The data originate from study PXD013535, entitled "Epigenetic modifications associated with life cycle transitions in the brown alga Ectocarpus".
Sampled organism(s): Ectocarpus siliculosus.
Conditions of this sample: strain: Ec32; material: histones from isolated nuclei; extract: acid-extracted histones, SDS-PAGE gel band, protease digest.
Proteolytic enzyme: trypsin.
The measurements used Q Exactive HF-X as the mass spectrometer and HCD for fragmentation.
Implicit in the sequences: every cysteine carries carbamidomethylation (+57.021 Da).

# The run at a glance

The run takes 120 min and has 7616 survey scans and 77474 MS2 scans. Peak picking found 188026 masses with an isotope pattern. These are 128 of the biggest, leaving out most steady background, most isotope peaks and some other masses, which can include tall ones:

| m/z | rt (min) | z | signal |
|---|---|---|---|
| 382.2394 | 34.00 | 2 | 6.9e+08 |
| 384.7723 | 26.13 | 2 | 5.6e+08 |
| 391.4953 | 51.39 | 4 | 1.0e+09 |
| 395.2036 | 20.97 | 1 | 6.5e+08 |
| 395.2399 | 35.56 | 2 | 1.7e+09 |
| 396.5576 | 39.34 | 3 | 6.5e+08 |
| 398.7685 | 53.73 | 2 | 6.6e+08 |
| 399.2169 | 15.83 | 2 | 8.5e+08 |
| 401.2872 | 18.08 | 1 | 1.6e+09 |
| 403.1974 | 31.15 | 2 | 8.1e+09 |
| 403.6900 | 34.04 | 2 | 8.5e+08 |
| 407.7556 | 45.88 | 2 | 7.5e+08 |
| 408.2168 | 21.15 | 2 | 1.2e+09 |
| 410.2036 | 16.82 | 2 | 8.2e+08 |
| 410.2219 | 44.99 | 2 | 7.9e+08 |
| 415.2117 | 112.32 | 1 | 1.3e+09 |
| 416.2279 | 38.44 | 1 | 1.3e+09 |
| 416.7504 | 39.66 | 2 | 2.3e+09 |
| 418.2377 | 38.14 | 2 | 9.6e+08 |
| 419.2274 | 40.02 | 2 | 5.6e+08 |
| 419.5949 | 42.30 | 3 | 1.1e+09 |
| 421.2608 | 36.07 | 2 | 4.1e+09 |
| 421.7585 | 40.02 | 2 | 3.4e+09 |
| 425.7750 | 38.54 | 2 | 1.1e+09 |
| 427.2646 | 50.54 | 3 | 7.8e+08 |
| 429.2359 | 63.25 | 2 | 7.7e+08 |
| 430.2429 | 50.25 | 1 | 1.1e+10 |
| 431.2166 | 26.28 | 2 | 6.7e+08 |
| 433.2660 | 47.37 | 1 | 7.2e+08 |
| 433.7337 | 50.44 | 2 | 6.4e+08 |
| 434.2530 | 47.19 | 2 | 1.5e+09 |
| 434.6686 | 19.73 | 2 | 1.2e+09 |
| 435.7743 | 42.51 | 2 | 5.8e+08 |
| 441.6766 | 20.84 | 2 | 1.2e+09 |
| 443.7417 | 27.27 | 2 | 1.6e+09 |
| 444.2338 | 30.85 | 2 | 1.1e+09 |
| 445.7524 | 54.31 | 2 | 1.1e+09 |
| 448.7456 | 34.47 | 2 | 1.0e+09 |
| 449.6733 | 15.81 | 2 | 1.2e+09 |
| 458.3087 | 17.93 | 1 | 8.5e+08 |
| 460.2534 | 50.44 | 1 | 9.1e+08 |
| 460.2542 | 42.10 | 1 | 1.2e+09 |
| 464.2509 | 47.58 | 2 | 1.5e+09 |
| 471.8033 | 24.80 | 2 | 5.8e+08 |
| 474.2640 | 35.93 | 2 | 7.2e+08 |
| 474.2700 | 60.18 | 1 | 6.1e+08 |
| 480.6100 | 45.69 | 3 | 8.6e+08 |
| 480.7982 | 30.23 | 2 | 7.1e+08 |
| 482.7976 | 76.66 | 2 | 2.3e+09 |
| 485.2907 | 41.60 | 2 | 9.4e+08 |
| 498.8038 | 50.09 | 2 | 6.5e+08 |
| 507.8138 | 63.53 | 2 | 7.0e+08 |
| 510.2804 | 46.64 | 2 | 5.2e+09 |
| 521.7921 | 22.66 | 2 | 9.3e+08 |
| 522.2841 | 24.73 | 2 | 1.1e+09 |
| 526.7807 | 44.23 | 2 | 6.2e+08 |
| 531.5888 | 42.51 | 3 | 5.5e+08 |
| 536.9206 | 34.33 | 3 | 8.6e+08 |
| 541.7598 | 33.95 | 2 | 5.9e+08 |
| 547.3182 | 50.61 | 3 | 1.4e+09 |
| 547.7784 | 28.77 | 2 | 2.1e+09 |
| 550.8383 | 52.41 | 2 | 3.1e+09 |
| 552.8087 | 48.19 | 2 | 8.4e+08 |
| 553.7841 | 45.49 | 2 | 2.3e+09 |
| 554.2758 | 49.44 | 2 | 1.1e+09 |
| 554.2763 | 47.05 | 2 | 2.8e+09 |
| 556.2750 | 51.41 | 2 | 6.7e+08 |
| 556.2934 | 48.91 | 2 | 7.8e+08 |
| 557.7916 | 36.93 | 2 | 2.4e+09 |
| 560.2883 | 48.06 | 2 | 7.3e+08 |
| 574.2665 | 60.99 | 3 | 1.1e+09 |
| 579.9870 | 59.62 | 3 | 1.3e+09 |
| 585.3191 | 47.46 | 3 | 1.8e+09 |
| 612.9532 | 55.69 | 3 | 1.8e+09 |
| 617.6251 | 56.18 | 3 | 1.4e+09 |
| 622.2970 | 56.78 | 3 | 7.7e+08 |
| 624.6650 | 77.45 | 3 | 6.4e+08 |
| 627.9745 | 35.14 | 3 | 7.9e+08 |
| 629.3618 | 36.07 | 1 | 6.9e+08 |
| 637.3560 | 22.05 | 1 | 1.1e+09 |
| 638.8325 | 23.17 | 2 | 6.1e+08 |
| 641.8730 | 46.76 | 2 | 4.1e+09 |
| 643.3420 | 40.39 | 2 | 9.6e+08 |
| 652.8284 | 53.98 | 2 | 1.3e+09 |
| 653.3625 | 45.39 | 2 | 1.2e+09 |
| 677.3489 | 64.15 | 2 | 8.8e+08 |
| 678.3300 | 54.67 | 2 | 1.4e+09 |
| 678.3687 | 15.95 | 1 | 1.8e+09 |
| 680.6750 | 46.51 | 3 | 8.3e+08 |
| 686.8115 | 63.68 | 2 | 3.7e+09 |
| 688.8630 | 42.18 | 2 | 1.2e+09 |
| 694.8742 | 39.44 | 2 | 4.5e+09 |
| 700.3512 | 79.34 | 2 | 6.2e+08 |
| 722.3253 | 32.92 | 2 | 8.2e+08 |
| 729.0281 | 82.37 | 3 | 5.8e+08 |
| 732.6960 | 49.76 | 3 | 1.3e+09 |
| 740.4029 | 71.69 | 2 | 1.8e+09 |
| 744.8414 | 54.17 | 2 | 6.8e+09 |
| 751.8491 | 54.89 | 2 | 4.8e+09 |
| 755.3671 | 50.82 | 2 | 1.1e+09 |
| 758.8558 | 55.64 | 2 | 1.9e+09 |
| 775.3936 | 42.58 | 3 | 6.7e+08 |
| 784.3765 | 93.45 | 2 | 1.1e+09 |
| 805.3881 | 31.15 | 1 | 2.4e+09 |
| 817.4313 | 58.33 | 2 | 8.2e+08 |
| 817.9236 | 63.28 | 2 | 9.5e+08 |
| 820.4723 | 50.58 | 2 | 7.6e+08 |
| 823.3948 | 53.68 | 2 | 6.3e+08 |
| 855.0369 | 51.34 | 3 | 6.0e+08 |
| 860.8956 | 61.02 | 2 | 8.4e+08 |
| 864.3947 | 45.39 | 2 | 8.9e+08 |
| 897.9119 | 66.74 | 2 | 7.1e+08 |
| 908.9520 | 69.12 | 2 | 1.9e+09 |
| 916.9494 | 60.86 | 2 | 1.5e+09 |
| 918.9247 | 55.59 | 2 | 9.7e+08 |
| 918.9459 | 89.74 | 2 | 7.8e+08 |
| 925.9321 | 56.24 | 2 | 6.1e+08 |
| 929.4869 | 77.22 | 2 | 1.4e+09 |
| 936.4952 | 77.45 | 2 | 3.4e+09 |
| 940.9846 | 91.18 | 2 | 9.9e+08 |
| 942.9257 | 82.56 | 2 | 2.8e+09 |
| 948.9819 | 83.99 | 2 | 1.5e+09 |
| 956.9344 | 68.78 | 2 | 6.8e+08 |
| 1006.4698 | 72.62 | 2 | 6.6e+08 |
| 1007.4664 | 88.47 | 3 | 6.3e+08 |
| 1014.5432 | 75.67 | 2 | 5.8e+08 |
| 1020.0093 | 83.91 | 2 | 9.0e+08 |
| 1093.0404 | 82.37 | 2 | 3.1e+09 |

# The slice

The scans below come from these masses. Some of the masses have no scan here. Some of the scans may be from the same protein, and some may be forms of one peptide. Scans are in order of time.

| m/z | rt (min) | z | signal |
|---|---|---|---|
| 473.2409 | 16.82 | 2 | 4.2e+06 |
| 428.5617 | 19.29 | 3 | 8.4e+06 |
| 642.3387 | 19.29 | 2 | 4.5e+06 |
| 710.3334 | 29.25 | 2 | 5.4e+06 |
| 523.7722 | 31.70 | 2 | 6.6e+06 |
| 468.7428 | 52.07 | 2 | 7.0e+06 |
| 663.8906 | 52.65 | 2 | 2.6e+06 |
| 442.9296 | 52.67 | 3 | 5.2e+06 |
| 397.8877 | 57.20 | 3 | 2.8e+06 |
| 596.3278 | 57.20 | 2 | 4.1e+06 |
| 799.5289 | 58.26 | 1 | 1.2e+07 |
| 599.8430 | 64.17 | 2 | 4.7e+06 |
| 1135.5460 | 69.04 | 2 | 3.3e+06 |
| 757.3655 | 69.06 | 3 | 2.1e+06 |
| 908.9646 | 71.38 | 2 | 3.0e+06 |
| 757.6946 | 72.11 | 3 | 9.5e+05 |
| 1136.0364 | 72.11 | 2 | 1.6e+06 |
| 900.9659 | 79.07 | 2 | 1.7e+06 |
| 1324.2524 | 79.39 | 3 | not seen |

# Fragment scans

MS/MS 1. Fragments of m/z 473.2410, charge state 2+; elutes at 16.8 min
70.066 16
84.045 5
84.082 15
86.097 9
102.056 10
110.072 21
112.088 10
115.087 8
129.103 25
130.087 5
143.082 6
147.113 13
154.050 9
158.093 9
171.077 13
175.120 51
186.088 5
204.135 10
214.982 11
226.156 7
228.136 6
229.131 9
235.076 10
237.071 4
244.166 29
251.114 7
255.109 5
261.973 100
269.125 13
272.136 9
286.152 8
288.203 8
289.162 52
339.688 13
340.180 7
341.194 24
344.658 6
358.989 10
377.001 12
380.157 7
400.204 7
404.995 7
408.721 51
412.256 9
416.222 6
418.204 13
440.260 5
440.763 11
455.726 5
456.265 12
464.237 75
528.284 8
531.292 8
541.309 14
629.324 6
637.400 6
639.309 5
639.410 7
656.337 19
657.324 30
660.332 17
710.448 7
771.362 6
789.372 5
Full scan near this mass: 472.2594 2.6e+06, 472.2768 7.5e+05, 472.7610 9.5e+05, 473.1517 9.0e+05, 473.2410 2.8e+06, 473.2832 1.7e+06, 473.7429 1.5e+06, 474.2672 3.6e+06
Rank 1: EREIENR (very strong)
Annotated peaks:
E-H2O immonium: 84.045
L/I immonium: 86.097
a(1): 102.056
R-NH3 immonium: 112.088
y(1)-NH3: 158.093
y(1): 175.120
b(2)-NH3: 269.125
y(2)-NH3: 272.136
b(2): 286.152
y(2): 289.162
y(6)-NH3^2: 400.204
y(6)^2: 408.721
y(3): 418.204
parent-H2O^2: 464.237
b(4): 528.284
y(4): 531.292
a(5): 629.324
b(5)-H2O: 639.309
b(5): 657.324
y(5): 660.332
b(6): 771.362

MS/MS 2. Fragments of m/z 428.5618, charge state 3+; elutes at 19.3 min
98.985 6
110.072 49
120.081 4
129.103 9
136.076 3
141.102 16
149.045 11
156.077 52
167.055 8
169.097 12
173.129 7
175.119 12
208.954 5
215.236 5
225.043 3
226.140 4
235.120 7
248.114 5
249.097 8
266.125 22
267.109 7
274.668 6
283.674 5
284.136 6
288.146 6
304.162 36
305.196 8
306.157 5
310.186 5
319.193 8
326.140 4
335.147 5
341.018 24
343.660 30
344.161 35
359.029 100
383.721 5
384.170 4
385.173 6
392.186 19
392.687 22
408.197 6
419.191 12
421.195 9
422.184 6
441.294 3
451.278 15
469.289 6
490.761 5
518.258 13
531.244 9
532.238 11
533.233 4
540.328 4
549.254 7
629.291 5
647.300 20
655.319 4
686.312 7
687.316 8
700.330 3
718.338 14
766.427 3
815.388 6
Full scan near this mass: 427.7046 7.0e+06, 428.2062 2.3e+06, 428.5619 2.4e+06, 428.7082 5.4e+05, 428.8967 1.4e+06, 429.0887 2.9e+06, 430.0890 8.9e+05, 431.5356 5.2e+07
Rank 1: RKPSPAEVDER (very strong)
Annotated peaks:
y(1): 175.119
b(4)-H2O^2: 226.140
b(5)-H2O^2: 274.668
b(5)^2: 283.674
y(2): 304.162
b(6)-H2O^2: 310.186
b(6)^2: 319.193
int. SPAE: 385.173
y(7)^2: 408.197
y(3): 419.191
a(4): 441.294
b(4)-H2O: 451.278
b(4): 469.289
b(9)^2: 490.761
y(4): 518.258
y(5)-H2O: 629.291
y(5): 647.300
y(6)-H2O: 700.330
y(6): 718.338
b(7): 766.427
y(7): 815.388

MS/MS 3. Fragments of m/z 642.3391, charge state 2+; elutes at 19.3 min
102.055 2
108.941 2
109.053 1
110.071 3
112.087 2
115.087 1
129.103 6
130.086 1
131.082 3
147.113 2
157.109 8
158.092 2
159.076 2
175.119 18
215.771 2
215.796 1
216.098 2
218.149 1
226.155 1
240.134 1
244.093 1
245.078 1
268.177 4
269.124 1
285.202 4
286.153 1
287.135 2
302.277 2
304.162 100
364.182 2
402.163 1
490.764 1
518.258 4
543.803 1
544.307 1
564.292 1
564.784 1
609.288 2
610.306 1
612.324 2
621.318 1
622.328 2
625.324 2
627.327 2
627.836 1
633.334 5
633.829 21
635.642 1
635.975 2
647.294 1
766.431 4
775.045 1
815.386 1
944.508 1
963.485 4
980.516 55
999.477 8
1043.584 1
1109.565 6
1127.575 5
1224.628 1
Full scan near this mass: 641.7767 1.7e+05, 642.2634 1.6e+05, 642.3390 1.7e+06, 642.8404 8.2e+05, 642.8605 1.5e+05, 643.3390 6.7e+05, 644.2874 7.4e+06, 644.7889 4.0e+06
Same neutral mass as scan 2, at another charge and at about the same time. Recurring here: scan 2's b(7), b(9)^2, y(1), y(2), y(4), y(5) and y(7).
Rank 1: RKPSPAEVDER (very strong)
Annotated peaks:
E immonium: 102.055
R-NH3 immonium: 112.087
y(1)-H2O: 157.109
y(1)-NH3: 158.092
y(1): 175.119
int. KP: 226.155
int. DE: 245.078
b(2)-NH3: 268.177
b(2): 285.202
y(2)-H2O: 286.153
y(2)-NH3: 287.135
y(2): 304.162
y(3)-NH3: 402.163
b(9)^2: 490.764
y(4): 518.258
y(10)^2: 564.292
parent-H2O^2: 633.334
parent-NH3^2: 633.829
y(5): 647.294
b(7): 766.431
y(7): 815.386
b(9)-NH3: 963.485
b(9): 980.516
y(9): 999.477
b(10): 1109.565
y(10): 1127.575

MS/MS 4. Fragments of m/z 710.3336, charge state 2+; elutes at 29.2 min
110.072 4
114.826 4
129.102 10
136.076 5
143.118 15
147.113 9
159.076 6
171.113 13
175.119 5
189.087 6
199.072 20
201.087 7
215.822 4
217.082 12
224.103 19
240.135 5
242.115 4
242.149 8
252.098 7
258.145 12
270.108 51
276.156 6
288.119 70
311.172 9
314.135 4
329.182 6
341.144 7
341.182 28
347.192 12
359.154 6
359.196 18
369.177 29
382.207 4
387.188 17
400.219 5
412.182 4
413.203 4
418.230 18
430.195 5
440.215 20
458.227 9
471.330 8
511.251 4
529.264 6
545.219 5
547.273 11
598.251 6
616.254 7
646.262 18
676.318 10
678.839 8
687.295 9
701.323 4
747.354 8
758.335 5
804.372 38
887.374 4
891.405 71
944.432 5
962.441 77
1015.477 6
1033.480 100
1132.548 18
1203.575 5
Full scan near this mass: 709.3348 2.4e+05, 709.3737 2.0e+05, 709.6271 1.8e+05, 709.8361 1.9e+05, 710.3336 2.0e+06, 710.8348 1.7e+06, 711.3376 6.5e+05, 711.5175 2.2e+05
Rank 1: ESAVAASGAEEAAEK (very strong)
Annotated peaks:
y(1)-H2O: 129.102
int. AV-CO: 143.118
y(1): 147.113
int. SA: 159.076
int. AV: 171.113
a(2): 189.087
b(2)-H2O: 199.072
int. AE: 201.087
b(2): 217.082
int. AVA: 242.149
y(2)-H2O: 258.145
b(3)-H2O: 270.108
y(2): 276.156
b(3): 288.119
y(3)-H2O: 329.182
y(3): 347.192
b(4)-H2O: 369.177
b(4): 387.188
y(4)-H2O: 400.219
y(4): 418.230
b(5)-H2O: 440.215
b(5): 458.227
b(6)-H2O: 511.251
b(6): 529.264
y(5): 547.273
y(6): 676.318
parent-H2O^2: 701.323
y(7): 747.354
y(8): 804.372
y(9): 891.405
y(10)-H2O: 944.432
y(10): 962.441
y(11)-H2O: 1015.477
y(11): 1033.480
y(12): 1132.548
y(13): 1203.575

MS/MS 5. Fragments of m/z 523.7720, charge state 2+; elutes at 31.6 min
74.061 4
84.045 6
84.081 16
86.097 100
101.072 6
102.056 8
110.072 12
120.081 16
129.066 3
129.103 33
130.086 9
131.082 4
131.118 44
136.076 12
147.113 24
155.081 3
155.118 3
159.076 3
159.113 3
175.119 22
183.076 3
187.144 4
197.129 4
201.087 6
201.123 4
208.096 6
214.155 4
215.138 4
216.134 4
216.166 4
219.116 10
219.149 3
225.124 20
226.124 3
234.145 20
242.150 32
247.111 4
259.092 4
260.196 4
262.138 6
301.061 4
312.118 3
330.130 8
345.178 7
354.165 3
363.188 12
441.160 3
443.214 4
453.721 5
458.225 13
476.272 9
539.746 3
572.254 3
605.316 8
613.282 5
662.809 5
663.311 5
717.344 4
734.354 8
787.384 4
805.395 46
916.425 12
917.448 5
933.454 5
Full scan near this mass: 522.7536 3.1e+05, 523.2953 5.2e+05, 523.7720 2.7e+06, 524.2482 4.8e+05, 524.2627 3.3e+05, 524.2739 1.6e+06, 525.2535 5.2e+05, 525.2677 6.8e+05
Rank 1: LQAEELESK (very strong)
Annotated peaks:
E-H2O immonium: 84.045
K-NH3 immonium: 84.081
L/I immonium: 86.097
Q immonium: 101.072
E immonium: 102.056
y(1)-H2O: 129.103
y(1)-NH3: 130.086
y(1): 147.113
int. AE-H2O: 183.076
int. AE: 201.087
a(2): 214.155
y(2)-H2O: 216.134
b(2)-NH3: 225.124
y(2): 234.145
b(2): 242.150
int. EE: 259.092
int. AEE-H2O: 312.118
int. AEE: 330.130
y(3)-H2O: 345.178
y(3): 363.188
int. AEEL: 443.214
y(8)-H2O^2: 458.225
y(4): 476.272
y(5): 605.316
y(6): 734.354
y(7)-H2O: 787.384
y(7): 805.395
y(8)-NH3: 916.425
y(8): 933.454

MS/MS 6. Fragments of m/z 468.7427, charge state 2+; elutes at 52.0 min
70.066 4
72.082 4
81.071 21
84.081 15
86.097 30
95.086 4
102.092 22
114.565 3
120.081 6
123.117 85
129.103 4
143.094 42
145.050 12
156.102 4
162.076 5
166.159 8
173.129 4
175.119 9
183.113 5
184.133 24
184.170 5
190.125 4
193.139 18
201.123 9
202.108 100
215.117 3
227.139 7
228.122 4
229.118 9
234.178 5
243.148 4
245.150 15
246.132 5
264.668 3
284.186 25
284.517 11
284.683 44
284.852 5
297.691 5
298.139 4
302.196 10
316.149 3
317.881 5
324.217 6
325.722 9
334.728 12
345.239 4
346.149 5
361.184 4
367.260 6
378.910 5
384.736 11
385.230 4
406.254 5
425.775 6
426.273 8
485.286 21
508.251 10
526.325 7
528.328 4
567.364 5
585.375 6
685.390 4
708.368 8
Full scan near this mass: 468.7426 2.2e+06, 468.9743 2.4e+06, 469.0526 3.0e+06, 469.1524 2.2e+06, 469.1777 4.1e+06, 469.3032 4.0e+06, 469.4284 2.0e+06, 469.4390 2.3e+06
Rank 1: LDSLFADR (strong)
Annotated peaks:
L/I immonium: 86.097
F immonium: 120.081
y(1): 175.119
a(2): 201.123
b(2): 229.118
b(3)-H2O: 298.139
b(3): 316.149
y(3): 361.184
y(4): 508.251
y(6): 708.368

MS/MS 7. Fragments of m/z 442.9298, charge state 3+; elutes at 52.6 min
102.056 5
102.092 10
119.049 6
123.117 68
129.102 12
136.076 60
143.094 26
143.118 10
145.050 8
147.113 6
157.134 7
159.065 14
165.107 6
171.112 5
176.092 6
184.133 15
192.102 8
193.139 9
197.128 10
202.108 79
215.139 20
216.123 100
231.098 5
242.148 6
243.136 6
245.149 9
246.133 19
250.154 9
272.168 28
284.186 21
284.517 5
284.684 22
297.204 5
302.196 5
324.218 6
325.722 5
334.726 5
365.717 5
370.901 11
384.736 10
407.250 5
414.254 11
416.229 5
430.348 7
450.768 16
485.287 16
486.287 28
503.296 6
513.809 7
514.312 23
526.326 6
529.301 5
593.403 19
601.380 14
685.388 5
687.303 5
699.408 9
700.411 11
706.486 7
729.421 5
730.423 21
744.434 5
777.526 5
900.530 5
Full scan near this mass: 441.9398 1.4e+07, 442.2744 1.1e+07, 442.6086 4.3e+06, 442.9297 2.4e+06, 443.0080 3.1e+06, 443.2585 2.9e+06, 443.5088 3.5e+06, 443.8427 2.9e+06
Rank 1: ELIAGLEGQLRK (strong)
Annotated peaks:
a(1): 102.056
y(1)-H2O: 129.102
y(1): 147.113
a(2): 215.139
b(2): 243.136
y(6)^2: 365.717
y(8)^2: 450.768
y(9)^2: 486.287
y(5): 601.380
y(6): 730.423
y(8): 900.530

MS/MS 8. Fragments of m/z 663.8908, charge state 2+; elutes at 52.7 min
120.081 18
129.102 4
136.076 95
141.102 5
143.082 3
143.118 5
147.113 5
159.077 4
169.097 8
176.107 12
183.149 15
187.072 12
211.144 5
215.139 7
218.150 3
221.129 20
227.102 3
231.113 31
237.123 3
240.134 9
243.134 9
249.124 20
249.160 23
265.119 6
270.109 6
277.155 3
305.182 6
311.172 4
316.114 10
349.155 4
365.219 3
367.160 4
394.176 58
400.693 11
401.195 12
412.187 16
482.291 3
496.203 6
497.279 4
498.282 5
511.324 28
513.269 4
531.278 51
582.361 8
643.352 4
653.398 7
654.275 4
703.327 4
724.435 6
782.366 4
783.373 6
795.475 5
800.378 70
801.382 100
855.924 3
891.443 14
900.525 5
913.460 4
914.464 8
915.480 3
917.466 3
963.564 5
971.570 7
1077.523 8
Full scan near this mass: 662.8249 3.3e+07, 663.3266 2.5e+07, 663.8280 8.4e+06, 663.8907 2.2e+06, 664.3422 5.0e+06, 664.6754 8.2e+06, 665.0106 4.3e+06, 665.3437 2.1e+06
Same neutral mass as scan 7, at another charge and at about the same time. Recurring here: scan 7's b(2), y(1) and y(8).
Rank 1: ELIAGLEGQLRK (strong)
Annotated peaks:
y(1)-H2O: 129.102
y(1): 147.113
a(2): 215.139
b(2): 243.134
y(8): 900.525
y(9): 971.570
Another precursor seems to contribute: GEEIEEGAAAAPAAAAAPPVAK [z=3] - b(2) 187.072, y(2) 218.150, b(3) 316.114, y(5) 511.324, y(6) 582.361, y(7) 653.398, y(8) 724.435, y(9) 795.475, y(11) 963.564

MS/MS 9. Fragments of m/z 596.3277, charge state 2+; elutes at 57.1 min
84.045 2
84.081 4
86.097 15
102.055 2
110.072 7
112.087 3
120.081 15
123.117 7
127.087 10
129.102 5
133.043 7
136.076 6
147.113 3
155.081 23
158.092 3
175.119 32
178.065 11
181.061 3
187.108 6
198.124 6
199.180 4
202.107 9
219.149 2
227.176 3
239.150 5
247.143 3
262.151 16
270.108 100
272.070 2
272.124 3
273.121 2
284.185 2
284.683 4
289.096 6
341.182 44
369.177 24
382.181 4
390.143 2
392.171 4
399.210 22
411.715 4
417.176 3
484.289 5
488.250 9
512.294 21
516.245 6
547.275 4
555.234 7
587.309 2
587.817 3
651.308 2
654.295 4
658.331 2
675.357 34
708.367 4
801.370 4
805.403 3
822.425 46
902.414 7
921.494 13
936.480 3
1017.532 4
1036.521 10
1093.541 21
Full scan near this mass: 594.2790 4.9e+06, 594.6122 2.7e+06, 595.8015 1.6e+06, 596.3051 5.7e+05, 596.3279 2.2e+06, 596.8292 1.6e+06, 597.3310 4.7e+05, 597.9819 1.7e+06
Compared with scan 6, the neutral mass is about 255.17 Da heavier. The peaks in common include that scan's y(1) and y(6). Moved by the same mass: scan 6's b(2) to 484.289 (b(4) here).
Rank 1: VRLDSLFADR (strong)
Annotated peaks:
L/I immonium: 86.097
R-NH3 immonium: 112.087
F immonium: 120.081
y(1)-NH3: 158.092
y(1): 175.119
b(2)-NH3: 239.150
y(2)-NH3: 273.121
b(4): 484.289
parent-NH3^2: 587.817
y(6): 708.367
y(8): 936.480
b(9): 1017.532

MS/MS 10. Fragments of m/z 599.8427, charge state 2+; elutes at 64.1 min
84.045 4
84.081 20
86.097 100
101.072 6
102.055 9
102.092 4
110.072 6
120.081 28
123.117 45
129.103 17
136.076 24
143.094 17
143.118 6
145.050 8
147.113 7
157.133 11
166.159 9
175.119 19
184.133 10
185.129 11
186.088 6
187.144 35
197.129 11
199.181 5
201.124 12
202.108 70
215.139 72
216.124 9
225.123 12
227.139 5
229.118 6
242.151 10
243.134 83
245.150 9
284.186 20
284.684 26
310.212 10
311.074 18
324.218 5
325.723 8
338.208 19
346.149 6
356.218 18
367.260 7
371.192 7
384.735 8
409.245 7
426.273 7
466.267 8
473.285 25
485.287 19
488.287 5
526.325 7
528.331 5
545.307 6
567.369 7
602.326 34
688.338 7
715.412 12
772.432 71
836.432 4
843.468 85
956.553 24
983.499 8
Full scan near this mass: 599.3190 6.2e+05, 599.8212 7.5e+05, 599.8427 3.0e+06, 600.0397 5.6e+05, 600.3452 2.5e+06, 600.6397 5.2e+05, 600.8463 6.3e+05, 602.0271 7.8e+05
Relative to scan 8, the neutral mass is about 128.10 Da lighter. Shared peaks include that scan's b(2). Shifted by that mass: that scan's y(8) to 772.432 (y(7) here), y(9) to 843.468 (y(8) here).
Rank 1: ELIAGLEGQLR (very strong)
Annotated peaks:
E-H2O immonium: 84.045
L/I immonium: 86.097
Q immonium: 101.072
a(1): 102.055
int. IA-CO: 157.133
y(1): 175.119
int. IA: 185.129
int. GQ: 186.088
a(2): 215.139
b(2)-H2O: 225.123
int. QL: 242.151
b(2): 243.134
b(3)-H2O: 338.208
b(3): 356.218
int. AGLE: 371.192
b(4)-H2O: 409.245
b(5)-H2O: 466.267
y(4): 473.285
y(5): 602.326
y(6): 715.412
y(7): 772.432
y(8): 843.468
y(9): 956.553

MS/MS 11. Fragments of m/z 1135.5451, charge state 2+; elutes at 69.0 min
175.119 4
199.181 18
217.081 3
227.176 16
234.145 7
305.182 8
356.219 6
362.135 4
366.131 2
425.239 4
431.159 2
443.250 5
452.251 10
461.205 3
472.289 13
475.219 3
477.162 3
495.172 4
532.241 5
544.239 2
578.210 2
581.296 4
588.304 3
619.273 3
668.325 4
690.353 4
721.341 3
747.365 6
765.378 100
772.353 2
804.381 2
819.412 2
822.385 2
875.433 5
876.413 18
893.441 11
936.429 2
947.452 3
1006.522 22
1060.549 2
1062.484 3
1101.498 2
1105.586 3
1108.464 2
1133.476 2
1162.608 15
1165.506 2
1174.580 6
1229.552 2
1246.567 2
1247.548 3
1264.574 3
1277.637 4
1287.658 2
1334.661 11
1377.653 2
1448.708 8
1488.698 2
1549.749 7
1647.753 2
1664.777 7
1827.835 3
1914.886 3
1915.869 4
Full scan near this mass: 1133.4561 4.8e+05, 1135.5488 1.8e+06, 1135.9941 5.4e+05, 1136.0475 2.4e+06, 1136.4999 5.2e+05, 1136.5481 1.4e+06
Rank 1: LIESYDTNGDGVLQPSEFASK (very strong)
Annotated peaks:
a(2): 199.181
int. ES: 217.081
b(2): 227.176
y(2): 234.145
y(3): 305.182
b(3): 356.219
int. SYD: 366.131
b(4)-H2O: 425.239
b(4): 443.250
y(4): 452.251
int. PSEF: 461.205
int. ESYD: 495.172
int. PSEFA: 532.241
y(5): 581.296
b(5)-H2O: 588.304
int. PSEFAS: 619.273
y(6): 668.325
b(6): 721.341
y(7)-H2O: 747.365
y(7): 765.378
b(7)-H2O: 804.381
b(7): 822.385
y(8)-H2O: 875.433
y(8)-NH3: 876.413
y(8): 893.441
b(8): 936.429
y(9): 1006.522
y(10): 1105.586
y(11): 1162.608
b(11): 1165.506
b(12)-H2O: 1246.567
b(12)-NH3: 1247.548
b(12): 1264.574
y(12): 1277.637
y(13): 1334.661
b(13): 1377.653
y(14): 1448.708
b(14)-NH3: 1488.698
y(15): 1549.749
y(16)-NH3: 1647.753
y(16): 1664.777
y(17): 1827.835
y(18): 1914.886

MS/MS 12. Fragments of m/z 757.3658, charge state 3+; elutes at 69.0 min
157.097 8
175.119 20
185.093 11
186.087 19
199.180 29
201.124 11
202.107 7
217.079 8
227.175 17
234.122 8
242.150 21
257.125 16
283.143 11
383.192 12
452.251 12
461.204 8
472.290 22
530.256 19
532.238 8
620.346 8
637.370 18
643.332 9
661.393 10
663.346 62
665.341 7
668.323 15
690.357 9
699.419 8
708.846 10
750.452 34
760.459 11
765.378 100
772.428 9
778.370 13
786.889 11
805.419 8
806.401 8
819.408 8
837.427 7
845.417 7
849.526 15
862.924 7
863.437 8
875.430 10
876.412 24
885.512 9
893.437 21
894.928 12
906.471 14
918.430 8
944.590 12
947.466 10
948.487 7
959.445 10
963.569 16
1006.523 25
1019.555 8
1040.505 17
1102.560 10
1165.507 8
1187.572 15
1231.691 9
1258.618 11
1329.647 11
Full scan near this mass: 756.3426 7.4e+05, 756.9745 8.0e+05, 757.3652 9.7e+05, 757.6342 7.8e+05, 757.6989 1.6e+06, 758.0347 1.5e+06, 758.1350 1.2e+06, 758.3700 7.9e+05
The same neutral mass as scan 11, in a different charge state and at about the same time. Shared peaks include scan 11's b(2), b(11), y(4), y(6), y(7), y(8) and y(9).
Rank 1: LIESYDTNGDGVLQPSEFASK (strong)
Annotated peaks:
a(2): 199.180
b(2): 227.175
y(7)^2: 383.192
y(4): 452.251
int. PSEF: 461.204
int. PSEFA: 532.238
y(6): 668.323
y(7): 765.378
y(8)-H2O: 875.430
y(8)-NH3: 876.412
y(8): 893.437
y(9): 1006.523
b(11): 1165.507

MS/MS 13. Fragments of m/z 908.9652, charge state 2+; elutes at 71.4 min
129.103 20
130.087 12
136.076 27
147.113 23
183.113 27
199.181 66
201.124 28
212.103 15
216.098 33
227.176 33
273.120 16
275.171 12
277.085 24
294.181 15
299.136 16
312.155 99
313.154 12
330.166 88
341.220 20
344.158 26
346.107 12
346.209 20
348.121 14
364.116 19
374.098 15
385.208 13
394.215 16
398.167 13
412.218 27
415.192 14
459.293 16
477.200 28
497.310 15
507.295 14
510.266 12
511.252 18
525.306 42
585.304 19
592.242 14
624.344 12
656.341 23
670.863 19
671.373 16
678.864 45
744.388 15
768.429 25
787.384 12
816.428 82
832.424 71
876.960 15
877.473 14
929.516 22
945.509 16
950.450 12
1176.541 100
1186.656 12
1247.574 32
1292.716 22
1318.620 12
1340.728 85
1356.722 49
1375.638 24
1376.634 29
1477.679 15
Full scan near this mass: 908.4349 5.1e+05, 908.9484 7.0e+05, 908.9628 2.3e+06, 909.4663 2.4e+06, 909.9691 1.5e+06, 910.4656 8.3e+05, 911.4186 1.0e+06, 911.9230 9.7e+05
Rank 1: ISEM[Oxidation]PGGSLLPMELAQK (strong)
Annotated peaks:
y(1)-H2O: 129.103
y(1)-NH3: 130.087
y(1): 147.113
b(2)-H2O: 183.113
b(2): 201.124
int. PGG: 212.103
y(2): 275.171
int. PGGS: 299.136
b(3)-H2O: 312.155
b(3): 330.166
int. SEM[Oxidation]-H2O: 346.107
y(3): 346.209
int. SEM[Oxidation]: 364.116
int. PGGSL: 412.218
y(4): 459.293
b(4): 477.200
int. PGGSLL: 525.306
y(13)^2: 670.863
y(14)^2: 744.388
y(7): 816.428
parent-CH4SO^2: 876.960
y(8): 929.516
y(11): 1186.656
y(13): 1340.728
Another precursor seems to contribute: LINTGAAPEYMAYQFK [z=2] - b(2) 227.176, y(2) 294.181, b(3) 341.220, y(4) 585.304, y(5) 656.341, y(6) 787.384, y(7) 950.450, y(9) 1176.541, y(10) 1247.574, y(11) 1318.620, y(12) 1375.638

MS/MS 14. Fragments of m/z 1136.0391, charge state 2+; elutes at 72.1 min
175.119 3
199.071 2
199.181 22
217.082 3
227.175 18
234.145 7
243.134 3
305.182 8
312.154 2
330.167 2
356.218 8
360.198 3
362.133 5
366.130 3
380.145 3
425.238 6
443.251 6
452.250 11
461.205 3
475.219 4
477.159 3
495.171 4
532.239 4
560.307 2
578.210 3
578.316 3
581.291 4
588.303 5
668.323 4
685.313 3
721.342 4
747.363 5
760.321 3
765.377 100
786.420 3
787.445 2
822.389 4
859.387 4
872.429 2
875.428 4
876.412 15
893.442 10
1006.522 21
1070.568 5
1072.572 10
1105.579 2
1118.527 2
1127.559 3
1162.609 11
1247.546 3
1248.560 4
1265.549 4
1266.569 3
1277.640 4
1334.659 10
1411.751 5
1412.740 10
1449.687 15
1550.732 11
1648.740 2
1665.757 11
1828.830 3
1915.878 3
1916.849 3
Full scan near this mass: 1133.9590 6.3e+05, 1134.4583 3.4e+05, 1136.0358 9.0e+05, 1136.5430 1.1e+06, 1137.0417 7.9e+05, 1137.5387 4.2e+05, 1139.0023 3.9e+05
Compared with scan 11, this peptide measures about 0.99 Da heavier. The peaks in common include that scan's y(6), y(7), y(8), y(9), y(10), y(11), y(12) and y(13). Shifted by that mass: that scan's b(12) to 1265.549, y(14) to 1449.687, y(15) to 1550.732, y(16) to 1665.757, y(17) to 1828.830.
Rank 1: LIESYDTN[Deamidated]GDGVLQPSEFASK (very strong)
Annotated peaks:
int. ES-H2O: 199.071
a(2): 199.181
int. ES: 217.082
b(2): 227.175
y(2): 234.145
int. IE: 243.134
y(3): 305.182
int. IES-H2O: 312.154
int. IES: 330.167
b(3): 356.218
int. ESY-H2O: 362.133
int. SYD: 366.130
int. ESY: 380.145
b(4)-H2O: 425.238
b(4): 443.251
y(4): 452.250
int. PSEF: 461.205
int. ESYD: 495.171
int. PSEFA: 532.239
y(5): 581.291
b(5)-H2O: 588.303
y(6): 668.323
b(6): 721.342
y(7)-H2O: 747.363
y(7): 765.377
b(7): 822.389
y(8)-H2O: 875.428
y(8)-NH3: 876.412
y(8): 893.442
y(9): 1006.522
y(10): 1105.579
y(11): 1162.609
b(12)-H2O: 1247.546
b(12)-H2O isotope: 1248.560
b(12): 1265.549
y(12): 1277.640
y(13): 1334.659
y(14): 1449.687
y(15): 1550.732
y(16)-NH3: 1648.740
y(16): 1665.757
y(17): 1828.830

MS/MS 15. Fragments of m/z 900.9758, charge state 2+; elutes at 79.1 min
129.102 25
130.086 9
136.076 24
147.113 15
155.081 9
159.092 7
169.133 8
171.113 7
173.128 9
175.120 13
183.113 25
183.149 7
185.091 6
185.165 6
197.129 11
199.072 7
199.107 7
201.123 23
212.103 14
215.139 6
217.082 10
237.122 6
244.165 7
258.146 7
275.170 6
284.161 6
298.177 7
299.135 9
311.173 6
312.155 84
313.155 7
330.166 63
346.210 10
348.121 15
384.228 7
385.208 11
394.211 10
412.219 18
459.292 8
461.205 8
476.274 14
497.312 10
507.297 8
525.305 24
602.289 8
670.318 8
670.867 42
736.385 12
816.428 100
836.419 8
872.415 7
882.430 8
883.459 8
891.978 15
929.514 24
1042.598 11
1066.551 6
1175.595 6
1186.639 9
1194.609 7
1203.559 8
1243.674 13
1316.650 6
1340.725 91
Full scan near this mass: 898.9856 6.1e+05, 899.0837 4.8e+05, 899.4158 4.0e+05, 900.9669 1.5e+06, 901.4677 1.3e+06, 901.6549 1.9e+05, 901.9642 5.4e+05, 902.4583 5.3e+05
Relative to scan 13, this peptide measures about 15.98 Da lighter. The peaks in common include scan 13's y(1), y(2), y(3), y(4), y(7), y(8), y(13) and y(13)^2. Shifted by that mass, divided by the ion's charge: that scan's y(14)^2 to 736.385.
Rank 1: ISEMPGGSLLPMELAQK (strong)
Annotated peaks:
y(1)-H2O: 129.102
y(1)-NH3: 130.086
y(1): 147.113
int. PG: 155.081
a(2): 173.128
b(2)-H2O: 183.113
int. SE-H2O: 199.072
b(2): 201.123
int. PGG: 212.103
int. SE: 217.082
y(2)-NH3: 258.146
y(2): 275.170
int. PGGS: 299.135
b(3)-H2O: 312.155
b(3): 330.166
y(3): 346.210
int. SEM: 348.121
int. PGGSL: 412.219
y(4): 459.292
b(4): 461.205
int. PGGSLL: 525.305
int. PMELAQ: 670.318
y(13)^2: 670.867
y(14)^2: 736.385
y(7): 816.428
b(9): 872.415
y(8): 929.514
y(9): 1042.598
y(12): 1243.674
y(13): 1340.725

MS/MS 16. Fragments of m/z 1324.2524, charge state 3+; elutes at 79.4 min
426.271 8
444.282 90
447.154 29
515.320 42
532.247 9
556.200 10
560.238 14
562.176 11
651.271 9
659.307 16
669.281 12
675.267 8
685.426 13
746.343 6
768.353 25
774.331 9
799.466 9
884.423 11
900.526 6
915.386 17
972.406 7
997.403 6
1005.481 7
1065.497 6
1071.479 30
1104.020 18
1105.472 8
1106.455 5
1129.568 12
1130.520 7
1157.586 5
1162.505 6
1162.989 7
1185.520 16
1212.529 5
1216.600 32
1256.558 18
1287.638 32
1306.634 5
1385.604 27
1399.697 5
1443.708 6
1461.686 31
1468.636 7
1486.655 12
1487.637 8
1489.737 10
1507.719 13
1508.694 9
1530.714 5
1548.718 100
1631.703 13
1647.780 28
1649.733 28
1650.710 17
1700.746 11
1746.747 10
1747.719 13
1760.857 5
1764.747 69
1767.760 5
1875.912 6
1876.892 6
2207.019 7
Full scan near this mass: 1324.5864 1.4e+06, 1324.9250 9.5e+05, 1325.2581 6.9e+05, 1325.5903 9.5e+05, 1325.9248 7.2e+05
Rank 1: unidentified

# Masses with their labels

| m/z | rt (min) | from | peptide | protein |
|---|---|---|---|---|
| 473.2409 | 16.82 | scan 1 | EREIENR | TIC |
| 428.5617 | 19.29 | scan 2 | RKPSPAEVDER | TIC |
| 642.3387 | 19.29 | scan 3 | RKPSPAEVDER | TIC |
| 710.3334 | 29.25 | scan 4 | ESAVAASGAEEAAEK | TIC |
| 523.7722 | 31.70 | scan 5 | LQAEELESK | TIC |
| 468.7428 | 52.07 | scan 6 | LDSLFADR | TIC |
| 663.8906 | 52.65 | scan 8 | ELIAGLEGQLRK | TIC |
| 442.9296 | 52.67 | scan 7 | ELIAGLEGQLRK | TIC |
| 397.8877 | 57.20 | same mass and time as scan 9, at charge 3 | VRLDSLFADR | TIC |
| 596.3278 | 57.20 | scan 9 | VRLDSLFADR | TIC |
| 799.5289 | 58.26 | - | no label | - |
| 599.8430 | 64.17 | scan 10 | ELIAGLEGQLR | TIC |
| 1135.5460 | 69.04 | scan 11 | LIESYDTNGDGVLQPSEFASK | TIC |
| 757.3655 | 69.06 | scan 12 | LIESYDTNGDGVLQPSEFASK | TIC |
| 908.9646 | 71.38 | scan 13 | ISEM[Oxidation]PGGSLLPMELAQK | TIC |
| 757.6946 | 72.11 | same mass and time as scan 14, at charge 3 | LIESYDTN[Deamidated]GDGVLQPSEFASK | TIC |
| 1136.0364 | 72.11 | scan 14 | LIESYDTN[Deamidated]GDGVLQPSEFASK | TIC |
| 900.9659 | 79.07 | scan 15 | ISEMPGGSLLPMELAQK | TIC |
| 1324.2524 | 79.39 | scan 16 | no label | - |

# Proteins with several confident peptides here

- Scans 1, 2, 3, 4, 5, 6, 7, 8, 9, 10, 11, 12, 13, 14 and 15: 10 peptides of TIC 20 related, plastid import (TIC, D8LTM8). These scans cover residues 73-87, 100-108, 136-147, 159-207, 212-221 and 234-240 of its 437 residues.